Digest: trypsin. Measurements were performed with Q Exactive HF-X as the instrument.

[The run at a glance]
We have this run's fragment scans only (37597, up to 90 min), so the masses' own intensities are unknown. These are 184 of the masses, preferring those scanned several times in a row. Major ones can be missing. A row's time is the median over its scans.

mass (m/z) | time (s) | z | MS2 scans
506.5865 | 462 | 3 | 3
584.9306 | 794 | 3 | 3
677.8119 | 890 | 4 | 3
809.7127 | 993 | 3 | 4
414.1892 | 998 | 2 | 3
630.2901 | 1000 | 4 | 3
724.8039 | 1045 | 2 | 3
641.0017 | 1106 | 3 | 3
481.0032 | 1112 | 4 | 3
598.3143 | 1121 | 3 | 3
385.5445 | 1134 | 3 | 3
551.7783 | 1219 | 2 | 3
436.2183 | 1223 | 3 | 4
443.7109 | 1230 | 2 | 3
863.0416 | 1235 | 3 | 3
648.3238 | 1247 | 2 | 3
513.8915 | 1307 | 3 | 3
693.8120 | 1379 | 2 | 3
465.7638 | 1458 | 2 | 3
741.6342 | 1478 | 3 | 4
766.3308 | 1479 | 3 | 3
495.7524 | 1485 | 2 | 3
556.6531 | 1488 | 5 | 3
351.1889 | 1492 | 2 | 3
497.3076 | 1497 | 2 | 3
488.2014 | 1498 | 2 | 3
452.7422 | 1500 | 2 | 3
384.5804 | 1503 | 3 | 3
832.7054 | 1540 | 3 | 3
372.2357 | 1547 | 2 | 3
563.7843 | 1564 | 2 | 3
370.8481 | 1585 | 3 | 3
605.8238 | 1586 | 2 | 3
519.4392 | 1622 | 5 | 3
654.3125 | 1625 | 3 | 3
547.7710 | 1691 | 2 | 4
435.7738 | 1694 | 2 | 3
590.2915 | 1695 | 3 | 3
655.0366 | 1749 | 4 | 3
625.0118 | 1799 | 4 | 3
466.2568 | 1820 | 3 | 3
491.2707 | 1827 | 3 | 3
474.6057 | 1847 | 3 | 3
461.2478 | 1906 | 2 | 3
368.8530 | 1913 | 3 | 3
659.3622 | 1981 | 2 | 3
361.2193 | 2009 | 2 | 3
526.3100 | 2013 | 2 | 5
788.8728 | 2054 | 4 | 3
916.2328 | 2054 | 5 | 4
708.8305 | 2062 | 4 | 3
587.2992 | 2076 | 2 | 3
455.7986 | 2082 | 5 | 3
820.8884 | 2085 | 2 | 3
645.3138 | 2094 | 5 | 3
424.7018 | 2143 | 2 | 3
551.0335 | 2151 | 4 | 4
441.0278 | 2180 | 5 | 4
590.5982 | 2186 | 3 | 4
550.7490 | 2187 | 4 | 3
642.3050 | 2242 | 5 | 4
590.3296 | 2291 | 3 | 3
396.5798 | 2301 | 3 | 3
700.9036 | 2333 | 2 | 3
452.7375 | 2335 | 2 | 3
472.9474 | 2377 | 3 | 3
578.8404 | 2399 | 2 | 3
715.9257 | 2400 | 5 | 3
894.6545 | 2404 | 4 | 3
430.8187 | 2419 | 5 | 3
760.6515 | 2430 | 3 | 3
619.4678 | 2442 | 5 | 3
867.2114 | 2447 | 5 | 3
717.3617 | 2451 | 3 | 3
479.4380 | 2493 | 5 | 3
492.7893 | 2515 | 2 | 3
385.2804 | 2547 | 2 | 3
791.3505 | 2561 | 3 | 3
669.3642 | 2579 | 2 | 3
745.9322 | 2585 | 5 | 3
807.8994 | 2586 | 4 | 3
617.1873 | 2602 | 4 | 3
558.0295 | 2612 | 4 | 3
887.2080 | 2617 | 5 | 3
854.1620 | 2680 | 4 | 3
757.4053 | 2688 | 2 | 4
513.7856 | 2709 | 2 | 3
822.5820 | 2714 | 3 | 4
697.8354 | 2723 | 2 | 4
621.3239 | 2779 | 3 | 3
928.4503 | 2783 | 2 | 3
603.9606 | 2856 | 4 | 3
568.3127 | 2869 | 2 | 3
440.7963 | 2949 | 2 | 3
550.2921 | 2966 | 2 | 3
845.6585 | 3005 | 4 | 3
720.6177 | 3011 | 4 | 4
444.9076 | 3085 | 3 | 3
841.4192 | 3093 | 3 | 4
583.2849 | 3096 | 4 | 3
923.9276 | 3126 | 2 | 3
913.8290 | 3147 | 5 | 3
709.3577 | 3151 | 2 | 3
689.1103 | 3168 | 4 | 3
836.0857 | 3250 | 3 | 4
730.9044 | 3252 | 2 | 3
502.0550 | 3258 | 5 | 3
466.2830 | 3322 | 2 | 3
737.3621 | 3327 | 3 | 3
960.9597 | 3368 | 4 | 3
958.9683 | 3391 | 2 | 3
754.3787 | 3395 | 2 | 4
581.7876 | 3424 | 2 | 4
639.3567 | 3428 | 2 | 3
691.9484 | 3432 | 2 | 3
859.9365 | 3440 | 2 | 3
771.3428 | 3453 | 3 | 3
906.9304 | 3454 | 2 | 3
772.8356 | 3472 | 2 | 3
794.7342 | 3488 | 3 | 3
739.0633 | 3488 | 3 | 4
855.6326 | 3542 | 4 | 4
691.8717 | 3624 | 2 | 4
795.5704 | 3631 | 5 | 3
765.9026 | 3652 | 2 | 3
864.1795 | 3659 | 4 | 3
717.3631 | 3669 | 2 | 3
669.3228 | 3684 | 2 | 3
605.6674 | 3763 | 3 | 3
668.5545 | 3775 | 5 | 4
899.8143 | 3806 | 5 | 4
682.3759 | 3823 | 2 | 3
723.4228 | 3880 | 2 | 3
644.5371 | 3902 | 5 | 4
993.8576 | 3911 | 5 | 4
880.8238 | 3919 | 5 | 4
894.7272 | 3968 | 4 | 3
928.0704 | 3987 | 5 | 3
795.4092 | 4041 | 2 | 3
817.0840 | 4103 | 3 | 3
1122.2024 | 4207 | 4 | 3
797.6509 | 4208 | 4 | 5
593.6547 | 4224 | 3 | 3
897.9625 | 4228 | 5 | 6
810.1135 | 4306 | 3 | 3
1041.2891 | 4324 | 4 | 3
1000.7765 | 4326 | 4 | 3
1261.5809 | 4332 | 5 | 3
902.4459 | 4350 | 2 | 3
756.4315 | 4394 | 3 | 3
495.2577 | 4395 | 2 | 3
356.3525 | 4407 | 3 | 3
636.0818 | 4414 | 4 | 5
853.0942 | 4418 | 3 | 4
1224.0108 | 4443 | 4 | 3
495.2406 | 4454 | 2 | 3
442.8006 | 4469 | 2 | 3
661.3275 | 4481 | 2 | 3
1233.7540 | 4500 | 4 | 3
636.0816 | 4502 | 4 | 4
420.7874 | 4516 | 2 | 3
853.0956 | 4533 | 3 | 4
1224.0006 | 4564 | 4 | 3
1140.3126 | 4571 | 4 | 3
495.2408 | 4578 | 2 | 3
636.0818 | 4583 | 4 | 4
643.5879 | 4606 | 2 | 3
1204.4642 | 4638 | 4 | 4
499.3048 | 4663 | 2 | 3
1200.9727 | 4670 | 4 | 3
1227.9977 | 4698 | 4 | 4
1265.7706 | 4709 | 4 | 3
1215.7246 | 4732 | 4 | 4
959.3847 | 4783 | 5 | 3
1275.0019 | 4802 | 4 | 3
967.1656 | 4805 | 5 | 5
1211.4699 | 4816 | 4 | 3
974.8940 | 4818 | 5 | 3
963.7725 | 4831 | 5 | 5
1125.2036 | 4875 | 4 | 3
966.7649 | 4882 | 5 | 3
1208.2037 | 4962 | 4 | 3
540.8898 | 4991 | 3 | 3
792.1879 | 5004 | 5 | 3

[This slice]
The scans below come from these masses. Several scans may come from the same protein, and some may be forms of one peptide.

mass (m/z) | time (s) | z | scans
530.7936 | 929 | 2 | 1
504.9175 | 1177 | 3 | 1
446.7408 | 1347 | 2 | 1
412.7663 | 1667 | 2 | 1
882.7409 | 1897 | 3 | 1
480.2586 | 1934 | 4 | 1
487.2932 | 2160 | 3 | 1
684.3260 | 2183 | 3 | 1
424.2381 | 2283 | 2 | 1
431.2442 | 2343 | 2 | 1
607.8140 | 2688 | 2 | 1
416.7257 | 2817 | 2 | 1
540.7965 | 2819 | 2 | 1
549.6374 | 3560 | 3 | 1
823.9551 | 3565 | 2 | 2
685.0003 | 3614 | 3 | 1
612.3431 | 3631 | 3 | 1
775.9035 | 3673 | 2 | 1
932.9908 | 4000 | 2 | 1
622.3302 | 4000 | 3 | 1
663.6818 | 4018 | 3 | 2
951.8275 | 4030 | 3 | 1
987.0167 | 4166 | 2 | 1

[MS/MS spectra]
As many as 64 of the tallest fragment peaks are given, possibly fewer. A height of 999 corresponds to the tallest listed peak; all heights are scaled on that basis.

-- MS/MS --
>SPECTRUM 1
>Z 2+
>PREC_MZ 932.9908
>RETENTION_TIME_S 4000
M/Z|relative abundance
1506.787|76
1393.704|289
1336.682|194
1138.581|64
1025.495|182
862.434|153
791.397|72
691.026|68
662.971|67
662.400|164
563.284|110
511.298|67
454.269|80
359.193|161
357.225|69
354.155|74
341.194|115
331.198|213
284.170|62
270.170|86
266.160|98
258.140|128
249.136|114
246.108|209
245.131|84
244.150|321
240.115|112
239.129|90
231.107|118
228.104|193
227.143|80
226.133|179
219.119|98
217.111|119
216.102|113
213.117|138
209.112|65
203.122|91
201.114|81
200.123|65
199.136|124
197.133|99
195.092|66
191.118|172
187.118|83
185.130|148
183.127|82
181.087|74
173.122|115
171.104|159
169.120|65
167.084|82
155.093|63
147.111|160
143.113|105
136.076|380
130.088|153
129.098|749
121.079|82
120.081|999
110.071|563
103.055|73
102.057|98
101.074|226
Ions assigned: 130.088 is y1-17, 136.076 is imm Y, 147.111 is y1, 246.108 is b3, 331.198 is a4, 359.193 is b4, 454.269 is b5-18, 563.284 is y5, 791.397 is y7, 862.434 is y8, 1025.495 is y9, 1138.581 is y10, 1336.682 is y12, 1393.704 is y13, 1506.787 is y14
Hits:
1. TSGLLGPTLYAEVGDIMK (99%)

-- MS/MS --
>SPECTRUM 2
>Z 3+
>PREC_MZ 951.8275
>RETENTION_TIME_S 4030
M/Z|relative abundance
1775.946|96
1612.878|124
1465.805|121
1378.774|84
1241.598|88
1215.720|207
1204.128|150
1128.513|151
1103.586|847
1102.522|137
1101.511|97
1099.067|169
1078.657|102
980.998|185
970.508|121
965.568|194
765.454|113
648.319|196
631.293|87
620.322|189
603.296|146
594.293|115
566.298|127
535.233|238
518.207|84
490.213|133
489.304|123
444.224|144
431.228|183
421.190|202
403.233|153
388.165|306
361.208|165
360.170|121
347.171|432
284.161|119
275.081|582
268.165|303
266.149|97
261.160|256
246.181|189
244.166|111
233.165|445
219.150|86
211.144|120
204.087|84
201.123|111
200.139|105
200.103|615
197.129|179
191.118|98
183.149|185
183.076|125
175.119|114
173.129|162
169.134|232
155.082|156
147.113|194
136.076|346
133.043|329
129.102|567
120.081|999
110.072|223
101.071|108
Ions assigned: 110.072 is imm H, 120.081 is imm F, 129.102 is y1-18, 133.043 is imm C(cam), 136.076 is imm Y, 147.113 is y1, 155.082 is int PG, 173.129 is int TV-28, 183.149 is int IP-28, 201.123 is int TV, 211.144 is int IP, 233.165 is a2, 246.181 is y2, 261.160 is b2, 268.165 is int IPG, 275.081 is int C(+57.02)N, 361.208 is y3, 388.165 is int LC(+57.02)N, 421.190 is b3, 431.228 is int PGLY, 489.304 is y4, 518.207 is b4-17, 535.233 is b4, 594.293 is int PGLYY, 620.322 is a5, 631.293 is b5-17, 648.319 is b5, 765.454 is y6, 965.568 is y8, 1078.657 is y9, 1103.586 is y18^2, 1215.720 is y10, 1241.598 is b10, 1378.774 is y11, 1465.805 is y12, 1612.878 is y13, 1775.946 is y14
Hits:
1. FLC(+57.02)NIPGLYYFSYHITVYLKDVK (99%)

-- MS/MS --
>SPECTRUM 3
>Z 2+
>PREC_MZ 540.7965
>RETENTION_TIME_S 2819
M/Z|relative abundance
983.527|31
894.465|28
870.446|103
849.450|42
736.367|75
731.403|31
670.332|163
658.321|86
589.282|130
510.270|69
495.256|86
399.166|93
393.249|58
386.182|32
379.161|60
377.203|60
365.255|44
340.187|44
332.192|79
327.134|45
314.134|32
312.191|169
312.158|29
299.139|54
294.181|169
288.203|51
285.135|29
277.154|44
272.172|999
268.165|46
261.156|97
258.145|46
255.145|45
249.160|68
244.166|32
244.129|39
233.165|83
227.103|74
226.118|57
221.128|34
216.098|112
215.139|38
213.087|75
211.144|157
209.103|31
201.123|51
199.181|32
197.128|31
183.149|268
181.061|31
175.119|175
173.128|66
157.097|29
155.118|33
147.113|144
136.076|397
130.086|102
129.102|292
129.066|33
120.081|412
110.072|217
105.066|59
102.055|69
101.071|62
Ions assigned: 175.119 is y1, 183.149 is a2, 211.144 is b2, 255.145 is y2-17, 272.172 is y2, 294.181 is b3-18, 312.191 is b3, 393.249 is b4-18, 399.166 is int PWD, 670.332 is y5, 870.446 is y7, 983.527 is y8
Hits:
1. PLTVPWDPR (99%)

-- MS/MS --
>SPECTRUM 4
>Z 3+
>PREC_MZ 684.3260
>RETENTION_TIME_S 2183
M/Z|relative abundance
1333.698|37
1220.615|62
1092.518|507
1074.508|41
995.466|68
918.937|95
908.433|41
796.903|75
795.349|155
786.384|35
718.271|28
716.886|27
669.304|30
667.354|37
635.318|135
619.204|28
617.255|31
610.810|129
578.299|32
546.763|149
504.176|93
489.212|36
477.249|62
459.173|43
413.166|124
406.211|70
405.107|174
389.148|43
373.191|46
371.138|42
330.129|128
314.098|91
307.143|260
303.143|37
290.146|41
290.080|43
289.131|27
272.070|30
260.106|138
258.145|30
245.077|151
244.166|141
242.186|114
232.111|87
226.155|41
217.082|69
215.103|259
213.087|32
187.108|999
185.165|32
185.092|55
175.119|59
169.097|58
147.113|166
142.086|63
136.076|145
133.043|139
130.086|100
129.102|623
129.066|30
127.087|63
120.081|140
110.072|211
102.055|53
Ions assigned: 102.055 is imm E, 129.102 is y1-18, 130.086 is y1-17, 133.043 is imm C(cam), 147.113 is y1, 185.092 is int PS, 187.108 is a2, 215.103 is b2, 217.082 is int DE-28, 226.155 is int KP, 232.111 is int C(+57.02)V-28, 242.186 is int LK, 245.077 is int DE, 260.106 is int C(+57.02)V, 272.070 is int EC(+57.02)-18, 289.131 is y2-18, 290.080 is int EC(+57.02), 307.143 is y2, 330.129 is b3, 371.138 is int EC(+57.02)V-18, 373.191 is int C(+57.02)VL, 389.148 is int EC(+57.02)V, 405.107 is int DEC(+57.02), 406.211 is y3, 459.173 is b4, 477.249 is y4, 504.176 is int VDEC(+57.02), 546.763 is y10^2, 578.299 is y5, 610.810 is y11^2, 619.204 is b5, 635.318 is y6, 667.354 is y12^2, 716.886 is y13^2, 718.271 is b6, 795.349 is y7, 796.903 is y14^2, 908.433 is y8, 918.937 is y16^2, 995.466 is y9, 1074.508 is y10-18, 1092.518 is y10, 1220.615 is y11, 1333.698 is y12
Hits:
1. DVDEC(+57.02)VLKPSIC(+57.02)GTAVC(+57.02)K (99%)

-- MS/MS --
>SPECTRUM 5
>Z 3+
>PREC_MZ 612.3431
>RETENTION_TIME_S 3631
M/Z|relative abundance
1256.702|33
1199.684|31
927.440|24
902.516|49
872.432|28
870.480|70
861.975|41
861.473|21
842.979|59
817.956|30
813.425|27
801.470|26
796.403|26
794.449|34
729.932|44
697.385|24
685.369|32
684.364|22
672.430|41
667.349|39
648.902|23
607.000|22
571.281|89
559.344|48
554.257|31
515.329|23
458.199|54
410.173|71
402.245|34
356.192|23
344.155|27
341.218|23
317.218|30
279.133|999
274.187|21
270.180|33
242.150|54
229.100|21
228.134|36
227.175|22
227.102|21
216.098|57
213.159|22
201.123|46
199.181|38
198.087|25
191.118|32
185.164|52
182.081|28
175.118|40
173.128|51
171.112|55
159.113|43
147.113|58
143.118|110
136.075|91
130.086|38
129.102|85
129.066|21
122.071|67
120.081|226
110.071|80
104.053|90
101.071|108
Ions assigned: 110.071 is imm H, 129.102 is y1-18, 130.086 is y1-17, 147.113 is y1, 159.113 is y3^2, 173.128 is a2, 201.123 is b2, 317.218 is y3, 559.344 is y5, 672.430 is y6, 697.385 is y13^2, 801.470 is y7, 817.956 is y16^2, 861.473 is y17^2, 861.975 is y17^2 13C, 902.516 is y8, 1199.684 is y11, 1256.702 is y12
Hits:
1. LSLGAHGPTVTEILEGLK (99%)

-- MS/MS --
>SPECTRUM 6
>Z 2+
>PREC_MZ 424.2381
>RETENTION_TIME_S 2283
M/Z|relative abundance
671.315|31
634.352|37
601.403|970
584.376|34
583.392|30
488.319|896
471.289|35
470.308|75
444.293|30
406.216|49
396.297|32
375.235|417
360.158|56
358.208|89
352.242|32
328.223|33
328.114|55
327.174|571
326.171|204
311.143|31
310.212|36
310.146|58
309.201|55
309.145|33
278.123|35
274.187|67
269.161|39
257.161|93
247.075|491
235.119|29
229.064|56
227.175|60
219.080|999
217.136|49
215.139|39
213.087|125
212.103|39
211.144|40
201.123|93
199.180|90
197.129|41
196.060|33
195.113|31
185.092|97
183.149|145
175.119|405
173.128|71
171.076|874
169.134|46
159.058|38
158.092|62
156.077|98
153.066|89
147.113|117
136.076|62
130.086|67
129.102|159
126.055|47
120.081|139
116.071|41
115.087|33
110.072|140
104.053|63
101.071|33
Ions assigned: 104.053 is imm M, 158.092 is y1-17, 173.128 is int TV-28, 175.119 is y1, 197.129 is int LT-18, 199.180 is int LL-28, 201.123 is int TV, 215.139 is int LT, 219.080 is a2, 227.175 is int LL, 229.064 is b2-18, 247.075 is b2, 257.161 is y2-17, 274.187 is y2, 310.212 is int LLT-18, 328.223 is int LLT, 358.208 is y3-17, 360.158 is b3, 375.235 is y3, 470.308 is y4-18, 471.289 is y4-17, 488.319 is y4, 583.392 is y5-18, 584.376 is y5-17, 601.403 is y5
Hits:
1. DMLLTVR (99%)

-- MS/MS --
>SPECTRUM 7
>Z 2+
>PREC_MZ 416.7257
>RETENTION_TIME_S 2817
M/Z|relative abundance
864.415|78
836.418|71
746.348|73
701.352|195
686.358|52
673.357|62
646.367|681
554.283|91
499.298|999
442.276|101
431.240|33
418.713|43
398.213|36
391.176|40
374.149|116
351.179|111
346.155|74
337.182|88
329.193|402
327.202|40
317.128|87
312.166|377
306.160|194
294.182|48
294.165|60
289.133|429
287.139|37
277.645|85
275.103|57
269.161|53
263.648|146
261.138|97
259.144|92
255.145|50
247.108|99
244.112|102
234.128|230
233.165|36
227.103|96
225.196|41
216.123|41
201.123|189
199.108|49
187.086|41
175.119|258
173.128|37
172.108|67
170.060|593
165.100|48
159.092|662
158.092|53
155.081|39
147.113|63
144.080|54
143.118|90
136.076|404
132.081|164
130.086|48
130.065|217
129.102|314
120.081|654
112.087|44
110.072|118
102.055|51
Ions assigned: 112.087 is imm R-17, 120.081 is imm F, 155.081 is int PG, 158.092 is y1-17, 159.092 is imm W, 175.119 is y1, 306.160 is a2, 312.166 is y3-17, 329.193 is y3, 391.176 is b3, 442.276 is y4, 499.298 is y5, 646.367 is y6
Hits:
1. WFGLPGR (99%)

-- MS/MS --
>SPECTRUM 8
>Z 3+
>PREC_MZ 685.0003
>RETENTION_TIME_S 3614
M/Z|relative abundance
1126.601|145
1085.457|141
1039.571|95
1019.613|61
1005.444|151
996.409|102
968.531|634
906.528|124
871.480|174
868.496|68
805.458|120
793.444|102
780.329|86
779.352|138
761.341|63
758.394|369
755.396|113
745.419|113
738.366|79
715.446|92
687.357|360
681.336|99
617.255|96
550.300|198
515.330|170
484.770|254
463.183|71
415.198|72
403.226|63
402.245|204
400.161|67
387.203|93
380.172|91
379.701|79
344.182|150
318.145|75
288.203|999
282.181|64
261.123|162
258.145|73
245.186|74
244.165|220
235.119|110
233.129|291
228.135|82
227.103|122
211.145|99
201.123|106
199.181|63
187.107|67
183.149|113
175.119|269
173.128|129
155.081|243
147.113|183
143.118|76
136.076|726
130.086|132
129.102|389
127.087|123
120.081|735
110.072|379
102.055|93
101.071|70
Ions assigned: 110.072 is imm H, 120.081 is imm F, 127.087 is int PG-28, 136.076 is imm Y, 155.081 is int PG, 175.119 is y1, 183.149 is int PL-28, 211.145 is int PL, 233.129 is a2, 261.123 is b2, 282.181 is int APL, 288.203 is y2, 318.145 is b3, 344.182 is y5^2, 379.701 is y6^2, 387.203 is a4, 400.161 is int HFD, 403.226 is y3, 415.198 is b4, 463.183 is int PYSD, 484.770 is y8^2, 550.300 is y4, 617.255 is int PGPYSD, 681.336 is int PLAHFD, 687.357 is y5, 738.366 is y13^2, 758.394 is y6, 871.480 is y7, 968.531 is y8, 996.409 is b9-18, 1039.571 is y9, 1085.457 is b10, 1126.601 is y10
Hits:
1. YPGPYSDFSAPLAHFDLR (99%)

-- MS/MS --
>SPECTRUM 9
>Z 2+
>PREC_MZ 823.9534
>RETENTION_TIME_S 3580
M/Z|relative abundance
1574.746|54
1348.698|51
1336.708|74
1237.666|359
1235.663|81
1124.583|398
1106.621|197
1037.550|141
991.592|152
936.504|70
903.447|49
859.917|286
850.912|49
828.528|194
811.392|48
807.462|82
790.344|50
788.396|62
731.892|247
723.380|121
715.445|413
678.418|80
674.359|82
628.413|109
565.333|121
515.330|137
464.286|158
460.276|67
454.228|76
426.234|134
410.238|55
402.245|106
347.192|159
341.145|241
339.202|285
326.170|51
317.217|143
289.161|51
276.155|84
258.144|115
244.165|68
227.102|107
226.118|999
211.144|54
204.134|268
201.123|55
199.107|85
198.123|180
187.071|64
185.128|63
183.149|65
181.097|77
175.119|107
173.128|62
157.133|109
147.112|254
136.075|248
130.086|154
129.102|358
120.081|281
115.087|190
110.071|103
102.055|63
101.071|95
Ions assigned: 101.071 is imm Q, 102.055 is imm E, 120.081 is imm F, 129.102 is y1-18, 130.086 is y1-17, 147.112 is y1, 157.133 is a2, 185.128 is b2, 204.134 is y2, 317.217 is y3, 339.202 is int PQL, 410.238 is b4, 426.234 is int PQLS, 464.286 is y4, 565.333 is y5, 674.359 is y12-18^2, 678.418 is y6, 723.380 is y13-17^2, 731.892 is y13^2, 807.462 is y7, 936.504 is y8, 1037.550 is y9, 1124.583 is y10, 1237.666 is y11, 1348.698 is y12-17
Hits:
1. LAPQLSTEELTFLGK (99%)

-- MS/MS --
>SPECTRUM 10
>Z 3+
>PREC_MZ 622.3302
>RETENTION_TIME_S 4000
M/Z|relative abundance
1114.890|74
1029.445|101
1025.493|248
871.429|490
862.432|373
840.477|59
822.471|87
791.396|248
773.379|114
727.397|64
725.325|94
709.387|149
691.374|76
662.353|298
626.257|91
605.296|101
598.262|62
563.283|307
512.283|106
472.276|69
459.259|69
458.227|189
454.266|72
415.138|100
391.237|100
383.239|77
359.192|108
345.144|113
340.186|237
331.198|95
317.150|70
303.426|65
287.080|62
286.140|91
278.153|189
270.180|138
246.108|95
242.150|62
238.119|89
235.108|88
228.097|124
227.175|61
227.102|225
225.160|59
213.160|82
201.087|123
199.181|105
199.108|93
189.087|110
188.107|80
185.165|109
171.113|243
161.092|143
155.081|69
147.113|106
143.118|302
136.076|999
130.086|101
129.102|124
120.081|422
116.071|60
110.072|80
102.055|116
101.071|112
The same neutral mass as scan 1, in a different charge state and at about the same time. The peaks in common include scan 1's b3, b4, y1, y5, y7, y8 and y9.
Ions assigned: 102.055 is imm E, 129.102 is y1-18, 130.086 is y1-17, 136.076 is imm Y, 143.118 is int GL-28, 147.113 is y1, 155.081 is int GP, 161.092 is a2, 171.113 is int GL, 189.087 is b2, 199.108 is int PT, 199.181 is int LL-28, 201.087 is int AE, 227.175 is int LL, 228.097 is b3-18, 235.108 is int YA, 246.108 is b3, 278.153 is y2, 286.140 is int EVG, 331.198 is a4, 359.192 is b4, 391.237 is y3, 454.266 is b5-18, 472.276 is b5, 563.283 is y5, 662.353 is y6, 709.387 is b8-18, 727.397 is b8, 773.379 is y7-18, 791.396 is y7, 822.471 is b9-18, 840.477 is b9, 862.432 is y8, 1025.493 is y9
Hits:
1. TSGLLGPTLYAEVGDIMK (99%)

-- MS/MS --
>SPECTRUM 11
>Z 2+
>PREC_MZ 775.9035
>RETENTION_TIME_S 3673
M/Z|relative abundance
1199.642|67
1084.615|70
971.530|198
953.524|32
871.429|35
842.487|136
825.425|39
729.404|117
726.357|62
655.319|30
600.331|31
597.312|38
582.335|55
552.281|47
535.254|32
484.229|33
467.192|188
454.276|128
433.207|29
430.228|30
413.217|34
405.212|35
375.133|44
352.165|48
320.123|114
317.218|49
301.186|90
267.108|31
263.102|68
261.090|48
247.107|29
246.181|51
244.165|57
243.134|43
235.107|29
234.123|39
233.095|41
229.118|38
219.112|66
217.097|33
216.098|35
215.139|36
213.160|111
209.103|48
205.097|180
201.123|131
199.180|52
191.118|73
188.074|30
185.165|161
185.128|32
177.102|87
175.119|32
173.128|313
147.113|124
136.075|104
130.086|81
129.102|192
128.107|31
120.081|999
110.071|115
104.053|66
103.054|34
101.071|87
Ions assigned: 101.071 is imm Q, 110.071 is imm H, 120.081 is imm F, 129.102 is y1-18, 130.086 is y1-17, 147.113 is y1, 177.102 is a2, 201.123 is int DI-28, 205.097 is b2, 209.103 is int HA, 215.139 is int IE-28, 229.118 is int DI, 235.107 is int FD-28, 243.134 is int IE, 246.181 is y2, 263.102 is int FD, 317.218 is y3, 320.123 is int GFD, 352.165 is b3, 433.207 is int GFDI, 454.276 is y4, 467.192 is b4, 484.229 is int FQHA, 582.335 is y5, 729.404 is y6, 842.487 is y7, 953.524 is y8-18, 971.530 is y8, 1084.615 is y9, 1199.642 is y10
Hits:
1. FGFDIELFQHAVK (99%)

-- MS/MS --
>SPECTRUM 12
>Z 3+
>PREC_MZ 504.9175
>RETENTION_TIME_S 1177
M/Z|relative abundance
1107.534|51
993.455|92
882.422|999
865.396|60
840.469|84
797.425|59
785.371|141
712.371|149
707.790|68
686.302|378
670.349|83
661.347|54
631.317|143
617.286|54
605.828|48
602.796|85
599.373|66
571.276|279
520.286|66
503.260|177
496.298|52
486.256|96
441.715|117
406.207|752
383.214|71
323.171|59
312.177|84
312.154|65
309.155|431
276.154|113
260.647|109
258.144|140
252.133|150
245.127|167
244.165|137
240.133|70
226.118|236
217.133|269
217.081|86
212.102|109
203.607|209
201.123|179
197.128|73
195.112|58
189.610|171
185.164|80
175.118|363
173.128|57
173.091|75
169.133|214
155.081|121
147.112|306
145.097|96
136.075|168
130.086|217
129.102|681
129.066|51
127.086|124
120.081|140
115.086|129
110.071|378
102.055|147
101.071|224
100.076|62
Ions assigned: 101.071 is imm Q, 110.071 is imm H, 127.086 is a2, 155.081 is b2, 169.133 is int PV-28, 175.118 is y1, 195.112 is int PP, 197.128 is int PV, 212.102 is b3, 226.118 is int PQ, 252.133 is int GPP, 309.155 is b4, 312.154 is int PVD, 312.177 is y2, 323.171 is int PPQ, 406.207 is b5, 441.715 is y7^2, 503.260 is b6, 571.276 is y4, 602.796 is y10^2, 631.317 is b7, 686.302 is y5, 785.371 is y6, 865.396 is y7-17, 882.422 is y7, 993.455 is y8-17, 1107.534 is y9
Hits:
1. PGGPPPQPVDMQHR (99%)

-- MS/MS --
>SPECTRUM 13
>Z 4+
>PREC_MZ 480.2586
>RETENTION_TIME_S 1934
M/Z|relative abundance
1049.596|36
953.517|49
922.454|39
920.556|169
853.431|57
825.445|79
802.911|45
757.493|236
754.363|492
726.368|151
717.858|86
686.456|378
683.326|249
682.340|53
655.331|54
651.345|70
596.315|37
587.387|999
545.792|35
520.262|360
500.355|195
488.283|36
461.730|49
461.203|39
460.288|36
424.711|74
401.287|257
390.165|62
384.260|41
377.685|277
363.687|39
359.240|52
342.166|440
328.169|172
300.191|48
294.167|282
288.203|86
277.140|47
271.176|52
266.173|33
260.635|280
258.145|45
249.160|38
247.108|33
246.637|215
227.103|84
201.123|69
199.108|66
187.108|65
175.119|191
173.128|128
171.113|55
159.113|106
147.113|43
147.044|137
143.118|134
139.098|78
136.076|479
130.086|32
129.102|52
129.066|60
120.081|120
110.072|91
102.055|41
Ions assigned: 102.055 is imm E, 110.072 is imm H, 173.128 is a2, 175.119 is y1, 201.123 is b2, 271.176 is y2-17, 288.203 is y2, 359.240 is y3, 460.288 is y4, 545.792 is y9^2, 596.315 is y10^2, 682.340 is y12^2, 717.858 is y13^2, 802.911 is y15^2, 953.517 is y8
Hits:
1. LSLGLAGDTHQEVHTALR (90%)

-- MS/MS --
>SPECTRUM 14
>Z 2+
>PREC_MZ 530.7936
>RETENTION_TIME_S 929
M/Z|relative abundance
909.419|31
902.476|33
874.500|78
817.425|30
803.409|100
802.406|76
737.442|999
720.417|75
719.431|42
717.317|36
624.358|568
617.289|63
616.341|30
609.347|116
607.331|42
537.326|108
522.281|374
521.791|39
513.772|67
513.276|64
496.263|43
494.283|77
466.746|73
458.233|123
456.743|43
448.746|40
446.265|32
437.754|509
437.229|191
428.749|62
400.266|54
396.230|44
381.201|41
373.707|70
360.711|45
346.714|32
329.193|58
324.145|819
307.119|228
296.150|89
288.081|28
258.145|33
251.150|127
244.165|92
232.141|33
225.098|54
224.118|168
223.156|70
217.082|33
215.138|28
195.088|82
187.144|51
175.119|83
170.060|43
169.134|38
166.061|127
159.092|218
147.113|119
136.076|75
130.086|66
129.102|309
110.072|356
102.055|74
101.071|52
Ions assigned: 110.072 is imm H, 129.102 is y1-18, 130.086 is y1-17, 147.113 is y1, 159.092 is imm W, 223.156 is int HL-28, 225.098 is int SH, 244.165 is y2, 251.150 is int HL, 296.150 is a2, 324.145 is b2, 360.711 is y6-17^2, 381.201 is int SHR, 400.266 is y3, 428.749 is y7-18^2, 437.229 is b3, 437.754 is y7^2, 494.283 is int LSHR, 521.791 is precursor-18^2, 522.281 is precursor-17^2, 537.326 is y4, 607.331 is y5-17, 624.358 is y5, 719.431 is y6-18, 720.417 is y6-17, 737.442 is y6, 817.425 is b6, 874.500 is y7
Hits:
1. WHLSHRPK (99%)

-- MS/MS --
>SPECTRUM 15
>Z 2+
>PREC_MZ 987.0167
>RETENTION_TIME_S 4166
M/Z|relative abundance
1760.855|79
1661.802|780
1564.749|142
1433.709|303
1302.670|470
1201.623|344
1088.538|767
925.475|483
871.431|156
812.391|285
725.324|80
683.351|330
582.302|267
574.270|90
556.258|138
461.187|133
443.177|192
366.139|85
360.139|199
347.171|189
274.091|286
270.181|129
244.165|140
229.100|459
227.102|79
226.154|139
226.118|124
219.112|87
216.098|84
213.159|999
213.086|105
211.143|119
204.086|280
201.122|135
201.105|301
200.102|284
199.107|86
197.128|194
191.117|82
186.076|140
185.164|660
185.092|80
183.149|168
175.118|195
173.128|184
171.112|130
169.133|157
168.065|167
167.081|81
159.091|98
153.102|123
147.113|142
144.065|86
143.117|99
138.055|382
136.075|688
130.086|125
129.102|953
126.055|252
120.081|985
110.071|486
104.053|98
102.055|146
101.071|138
Ions assigned: 102.055 is imm E, 104.053 is imm M, 120.081 is imm F, 136.075 is imm Y, 169.133 is int VP-28, 171.112 is int TP-28, 175.118 is y1, 185.164 is a2, 197.128 is int VP, 199.107 is int TP, 201.105 is int PM-28, 213.159 is b2, 229.100 is int PM, 360.139 is int PMM, 461.187 is int PMMT, 574.270 is int PMMTL, 582.302 is y4, 683.351 is y5, 812.391 is y6, 925.475 is y7, 1088.538 is y8, 1201.623 is y9, 1302.670 is y10, 1433.709 is y11, 1564.749 is y12, 1661.802 is y13, 1760.855 is y14
Hits:
1. VIVPMMTLYLETPYFR (99%)

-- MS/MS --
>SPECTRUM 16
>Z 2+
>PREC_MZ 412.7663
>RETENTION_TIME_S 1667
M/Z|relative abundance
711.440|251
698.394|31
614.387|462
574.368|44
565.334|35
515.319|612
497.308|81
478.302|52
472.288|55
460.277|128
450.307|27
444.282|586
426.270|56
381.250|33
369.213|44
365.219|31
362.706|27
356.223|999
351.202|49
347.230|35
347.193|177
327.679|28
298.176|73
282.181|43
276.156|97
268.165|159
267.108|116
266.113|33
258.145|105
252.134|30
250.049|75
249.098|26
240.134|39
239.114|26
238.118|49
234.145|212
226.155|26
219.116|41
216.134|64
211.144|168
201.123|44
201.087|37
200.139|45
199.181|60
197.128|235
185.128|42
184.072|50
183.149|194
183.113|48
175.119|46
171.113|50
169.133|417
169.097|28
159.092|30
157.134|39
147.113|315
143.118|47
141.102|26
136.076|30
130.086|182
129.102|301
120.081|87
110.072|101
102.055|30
Ions assigned: 129.102 is y1-18, 130.086 is y1-17, 141.102 is int AP-28, 143.118 is int VA-28, 147.113 is y1, 169.097 is int AP, 169.133 is int PV-28, 171.113 is int VA, 183.113 is int LS-18, 183.149 is a2, 197.128 is int PV, 201.123 is int LS, 211.144 is b2, 216.134 is y2-18, 234.145 is y2, 268.165 is int PVA, 282.181 is int APL, 298.176 is int PLS, 347.230 is y3, 356.223 is y7^2, 365.219 is int PVAP, 369.213 is int APLS, 381.250 is b4, 426.270 is y4-18, 444.282 is y4, 450.307 is a5, 478.302 is b5, 497.308 is y5-18, 515.319 is y5, 565.334 is int PVAPLS, 614.387 is y6, 711.440 is y7
Hits:
1. LPVAPLSK (99%)

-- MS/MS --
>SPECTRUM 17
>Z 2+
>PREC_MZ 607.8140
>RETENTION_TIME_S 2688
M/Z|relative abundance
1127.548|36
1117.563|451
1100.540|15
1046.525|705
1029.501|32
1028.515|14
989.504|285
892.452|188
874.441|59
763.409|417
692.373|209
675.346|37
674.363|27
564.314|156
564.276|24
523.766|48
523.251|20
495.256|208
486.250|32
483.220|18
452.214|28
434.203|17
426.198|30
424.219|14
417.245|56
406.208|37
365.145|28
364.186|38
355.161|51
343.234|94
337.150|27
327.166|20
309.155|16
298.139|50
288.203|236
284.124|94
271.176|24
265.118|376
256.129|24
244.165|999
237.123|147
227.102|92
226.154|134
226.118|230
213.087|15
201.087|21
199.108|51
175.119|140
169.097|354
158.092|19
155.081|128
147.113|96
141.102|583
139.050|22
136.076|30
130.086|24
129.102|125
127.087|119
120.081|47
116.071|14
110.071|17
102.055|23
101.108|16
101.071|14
Ions assigned: 101.071 is imm Q, 102.055 is imm E, 120.081 is imm F, 127.087 is int GP-28, 141.102 is a2, 155.081 is int GP, 158.092 is y1-17, 169.097 is b2, 175.119 is y1, 199.108 is int PE-28, 201.087 is int EA, 226.118 is b3, 227.102 is int PE, 271.176 is y2-17, 284.124 is int GPE, 288.203 is y2, 298.139 is int PEA, 355.161 is int AGPE, 417.245 is y3, 424.219 is a5, 426.198 is int PEAQ, 434.203 is b5-18, 452.214 is b5, 486.250 is y8-18^2, 495.256 is y8^2, 523.251 is b6, 523.766 is y9^2, 564.314 is y4, 674.363 is y5-18, 675.346 is y5-17, 692.373 is y5, 763.409 is y6, 874.441 is y7-18, 892.452 is y7, 989.504 is y8, 1028.515 is y9-18, 1029.501 is y9-17, 1046.525 is y9, 1100.540 is y10-17, 1117.563 is y10
Hits:
1. PAGPEAQFELR (99%)

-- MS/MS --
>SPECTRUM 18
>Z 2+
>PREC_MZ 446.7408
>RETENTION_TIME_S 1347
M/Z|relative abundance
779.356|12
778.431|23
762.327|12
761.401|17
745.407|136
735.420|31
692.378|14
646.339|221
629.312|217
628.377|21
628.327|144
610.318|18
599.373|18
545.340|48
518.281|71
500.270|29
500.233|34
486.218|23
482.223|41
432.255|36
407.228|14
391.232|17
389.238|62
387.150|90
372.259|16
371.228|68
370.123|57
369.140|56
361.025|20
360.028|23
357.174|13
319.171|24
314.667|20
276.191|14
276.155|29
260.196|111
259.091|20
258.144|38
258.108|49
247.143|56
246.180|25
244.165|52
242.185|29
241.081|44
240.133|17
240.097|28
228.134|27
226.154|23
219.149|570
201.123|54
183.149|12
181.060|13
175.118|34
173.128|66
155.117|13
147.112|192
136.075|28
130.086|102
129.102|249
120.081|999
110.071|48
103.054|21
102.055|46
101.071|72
Ions assigned: 101.071 is imm Q, 102.055 is imm E, 120.081 is imm F, 129.102 is y1-18, 130.086 is y1-17, 147.112 is y1, 219.149 is a2, 228.134 is int VQ, 240.097 is int QE-18, 241.081 is int EE-18, 242.185 is y2-18, 247.143 is b2, 258.108 is int QE, 259.091 is int EE, 260.196 is y2, 314.667 is y5-18^2, 357.174 is int VQE, 369.140 is int QEE-18, 371.228 is y3-18, 387.150 is int QEE, 389.238 is y3, 486.218 is int VQEE, 500.233 is int QEEL, 500.270 is y4-18, 518.281 is y4, 628.327 is y5-18, 629.312 is y5-17, 646.339 is y5, 745.407 is y6
Hits:
1. FVQEELK (99%)

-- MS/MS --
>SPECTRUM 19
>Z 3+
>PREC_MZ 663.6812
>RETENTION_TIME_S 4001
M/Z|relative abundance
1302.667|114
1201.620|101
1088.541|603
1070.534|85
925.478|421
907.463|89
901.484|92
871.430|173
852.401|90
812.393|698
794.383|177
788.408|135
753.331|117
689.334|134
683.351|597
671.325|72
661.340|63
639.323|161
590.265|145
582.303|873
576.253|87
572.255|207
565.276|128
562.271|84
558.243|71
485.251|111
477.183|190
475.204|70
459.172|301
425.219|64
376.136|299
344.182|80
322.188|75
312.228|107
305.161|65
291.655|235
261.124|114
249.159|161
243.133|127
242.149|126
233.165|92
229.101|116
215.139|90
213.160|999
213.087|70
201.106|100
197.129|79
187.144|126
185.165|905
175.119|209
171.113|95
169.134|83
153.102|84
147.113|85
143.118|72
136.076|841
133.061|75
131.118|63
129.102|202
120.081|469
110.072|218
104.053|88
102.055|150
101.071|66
Compared with scan 15, the neutral mass is about 16.00 Da heavier. The peaks in common include that scan's y1, y4, y5, y6, y7, y8, y9 and y10.
Ions assigned: 102.055 is imm E, 104.053 is imm M, 120.081 is imm F, 136.076 is imm Y, 169.134 is int VP-28, 175.119 is y1, 185.165 is a2, 187.144 is int TL-28, 197.129 is int VP, 201.106 is int PM-28, 213.160 is b2, 215.139 is int TL, 229.101 is int PM, 243.133 is int LE, 261.124 is int PY, 291.655 is y4^2, 305.161 is y2-17, 312.228 is b3, 322.188 is y2, 344.182 is int LET, 376.136 is int PMM(+15.99), 475.204 is int VPMM(+15.99), 477.183 is int PMM(+15.99)T, 485.251 is y3, 565.276 is y4-17, 582.303 is y4, 590.265 is int PMM(+15.99)TL, 683.351 is y5, 753.331 is int PMM(+15.99)TLY, 788.408 is b7, 794.383 is y6-18, 812.393 is y6, 901.484 is b8, 907.463 is y7-18, 925.478 is y7, 1070.534 is y8-18, 1088.541 is y8, 1201.620 is y9, 1302.667 is y10
Hits:
1. VIVPMM(+15.99)TLYLETPYFR (55%)
2. VIVPM(+15.99)MTLYLETPYFR (45%)
Too few site-determining ions to place the modification firmly.

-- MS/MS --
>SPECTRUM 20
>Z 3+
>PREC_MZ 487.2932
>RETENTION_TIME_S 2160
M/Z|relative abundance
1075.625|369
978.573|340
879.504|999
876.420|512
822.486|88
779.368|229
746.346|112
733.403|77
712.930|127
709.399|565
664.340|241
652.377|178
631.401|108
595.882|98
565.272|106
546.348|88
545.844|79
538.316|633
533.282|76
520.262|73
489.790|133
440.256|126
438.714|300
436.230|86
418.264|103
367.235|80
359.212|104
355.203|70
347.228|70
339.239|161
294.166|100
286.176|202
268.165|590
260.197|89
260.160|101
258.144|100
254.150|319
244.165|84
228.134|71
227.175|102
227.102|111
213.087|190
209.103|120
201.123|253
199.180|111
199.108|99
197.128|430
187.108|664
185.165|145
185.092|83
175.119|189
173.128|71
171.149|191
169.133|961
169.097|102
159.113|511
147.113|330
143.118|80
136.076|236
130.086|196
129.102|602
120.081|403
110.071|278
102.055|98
Ions assigned: 110.071 is imm H, 129.102 is y1-18, 130.086 is y1-17, 147.113 is y1, 159.113 is a2, 169.097 is b2-18, 169.133 is int VP-28, 187.108 is b2, 197.128 is int VP, 201.123 is y4-17^2, 209.103 is int HA, 228.134 is int GIG, 254.150 is int PVG, 260.197 is y2, 268.165 is b3-18, 286.176 is b3, 347.228 is y3, 355.203 is y7^2, 367.235 is b4-18, 418.264 is y4, 440.256 is y9^2, 489.790 is y10^2, 538.316 is y11^2, 652.377 is y6, 709.399 is y7, 822.486 is y8, 879.504 is y9, 978.573 is y10, 1075.625 is y11
Hits:
1. VSVVPVGIGPHASLK (99%)

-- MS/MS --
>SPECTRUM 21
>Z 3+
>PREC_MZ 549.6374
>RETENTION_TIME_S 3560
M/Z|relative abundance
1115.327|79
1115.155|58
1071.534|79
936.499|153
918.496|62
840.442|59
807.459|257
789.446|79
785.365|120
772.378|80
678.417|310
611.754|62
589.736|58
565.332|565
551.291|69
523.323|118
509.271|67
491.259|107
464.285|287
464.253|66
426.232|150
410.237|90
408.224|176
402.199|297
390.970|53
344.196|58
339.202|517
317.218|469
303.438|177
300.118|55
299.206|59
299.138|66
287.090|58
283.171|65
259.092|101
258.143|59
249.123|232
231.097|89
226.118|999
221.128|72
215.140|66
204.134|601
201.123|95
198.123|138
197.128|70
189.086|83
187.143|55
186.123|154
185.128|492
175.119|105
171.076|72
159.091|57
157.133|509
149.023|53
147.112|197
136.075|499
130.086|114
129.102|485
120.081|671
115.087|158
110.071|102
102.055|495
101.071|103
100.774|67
The same neutral mass as scan 9, at another charge and at about the same time. Shared peaks include that scan's y1, y2, y3, y4, y5, y6, y7 and y8.
Ions assigned: 101.071 is imm Q, 102.055 is imm E, 120.081 is imm F, 129.102 is y1-18, 130.086 is y1-17, 147.112 is y1, 157.133 is a2, 171.076 is int ST-18, 185.128 is b2, 186.123 is y2-18, 187.143 is int LT-28, 189.086 is int ST, 197.128 is int LT-18, 198.123 is int PQ-28, 201.123 is int LS, 204.134 is y2, 215.140 is int LT, 221.128 is int TF-28, 226.118 is int PQ, 231.097 is int TE, 249.123 is int TF, 259.092 is int EE, 283.171 is y5^2, 299.206 is y3-18, 317.218 is y3, 339.202 is int PQL, 410.237 is b4, 426.232 is int PQLS, 464.285 is y4, 523.323 is b5, 565.332 is y5, 678.417 is y6, 789.446 is y7-18, 807.459 is y7, 840.442 is b8, 918.496 is y8-18, 936.499 is y8
Hits:
1. LAPQLSTEELTFLGK (99%)

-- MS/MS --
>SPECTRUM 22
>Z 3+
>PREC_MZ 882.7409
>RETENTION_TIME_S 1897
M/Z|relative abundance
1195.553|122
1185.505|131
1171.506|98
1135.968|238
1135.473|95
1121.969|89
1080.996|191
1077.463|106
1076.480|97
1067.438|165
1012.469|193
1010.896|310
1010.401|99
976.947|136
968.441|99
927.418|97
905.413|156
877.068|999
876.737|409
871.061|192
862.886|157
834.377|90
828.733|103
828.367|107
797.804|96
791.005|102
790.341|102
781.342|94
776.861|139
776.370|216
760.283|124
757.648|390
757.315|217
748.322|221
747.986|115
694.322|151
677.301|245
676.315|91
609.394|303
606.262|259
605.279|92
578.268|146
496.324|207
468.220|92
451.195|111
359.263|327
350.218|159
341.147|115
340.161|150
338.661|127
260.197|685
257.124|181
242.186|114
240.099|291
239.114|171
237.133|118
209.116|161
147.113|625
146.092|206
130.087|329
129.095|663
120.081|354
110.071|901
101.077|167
Ions assigned: no assignments
Hits: none found

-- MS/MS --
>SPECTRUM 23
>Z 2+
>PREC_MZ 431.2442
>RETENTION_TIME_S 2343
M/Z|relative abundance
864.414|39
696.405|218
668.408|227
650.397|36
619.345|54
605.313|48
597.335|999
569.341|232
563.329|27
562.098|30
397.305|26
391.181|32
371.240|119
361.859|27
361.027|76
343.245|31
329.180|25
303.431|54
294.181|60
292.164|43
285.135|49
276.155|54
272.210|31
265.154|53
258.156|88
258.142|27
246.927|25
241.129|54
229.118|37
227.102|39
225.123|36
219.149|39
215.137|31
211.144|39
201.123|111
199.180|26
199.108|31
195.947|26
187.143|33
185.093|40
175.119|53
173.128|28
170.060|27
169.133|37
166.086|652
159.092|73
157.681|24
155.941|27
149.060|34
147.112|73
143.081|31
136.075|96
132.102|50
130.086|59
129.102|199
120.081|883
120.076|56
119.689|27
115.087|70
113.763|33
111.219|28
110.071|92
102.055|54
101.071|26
Ions assigned: 102.055 is imm E, 120.081 is imm F, 166.086 is y1, 199.108 is int PE-28, 201.123 is int EV-28, 211.144 is int IP, 227.102 is int PE, 229.118 is int EV, 241.129 is b2-17, 258.156 is b2, 265.154 is y2, 343.245 is a3, 371.240 is b3, 569.341 is a5, 597.335 is b5, 668.408 is a6, 696.405 is b6
Hits:
1. TRIPEVF (80%)

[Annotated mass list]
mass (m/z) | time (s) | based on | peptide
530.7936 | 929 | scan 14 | WHLSHRPK
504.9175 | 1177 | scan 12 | PGGPPPQPVDMQHR
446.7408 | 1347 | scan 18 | FVQEELK
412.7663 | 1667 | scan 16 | LPVAPLSK
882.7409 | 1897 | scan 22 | unlabelled
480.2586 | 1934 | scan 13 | LSLGLAGDTHQEVHTALR
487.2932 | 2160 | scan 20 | VSVVPVGIGPHASLK
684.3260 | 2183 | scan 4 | DVDEC(+57.02)VLKPSIC(+57.02)GTAVC(+57.02)K
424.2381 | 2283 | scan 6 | DMLLTVR
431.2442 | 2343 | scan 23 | TRIPEVF (uncertain)
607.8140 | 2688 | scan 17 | PAGPEAQFELR
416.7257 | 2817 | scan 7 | WFGLPGR
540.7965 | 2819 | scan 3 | PLTVPWDPR
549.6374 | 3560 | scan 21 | LAPQLSTEELTFLGK
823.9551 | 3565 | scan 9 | LAPQLSTEELTFLGK
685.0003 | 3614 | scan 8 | YPGPYSDFSAPLAHFDLR
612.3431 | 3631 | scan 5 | LSLGAHGPTVTEILEGLK
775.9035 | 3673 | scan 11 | FGFDIELFQHAVK
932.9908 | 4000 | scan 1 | TSGLLGPTLYAEVGDIMK
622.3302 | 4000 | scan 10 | TSGLLGPTLYAEVGDIMK
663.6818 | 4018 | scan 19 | VIVPMM(+15.99)TLYLETPYFR (site uncertain)
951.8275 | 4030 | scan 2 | FLC(+57.02)NIPGLYYFSYHITVYLKDVK
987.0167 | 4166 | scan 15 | VIVPMMTLYLETPYFR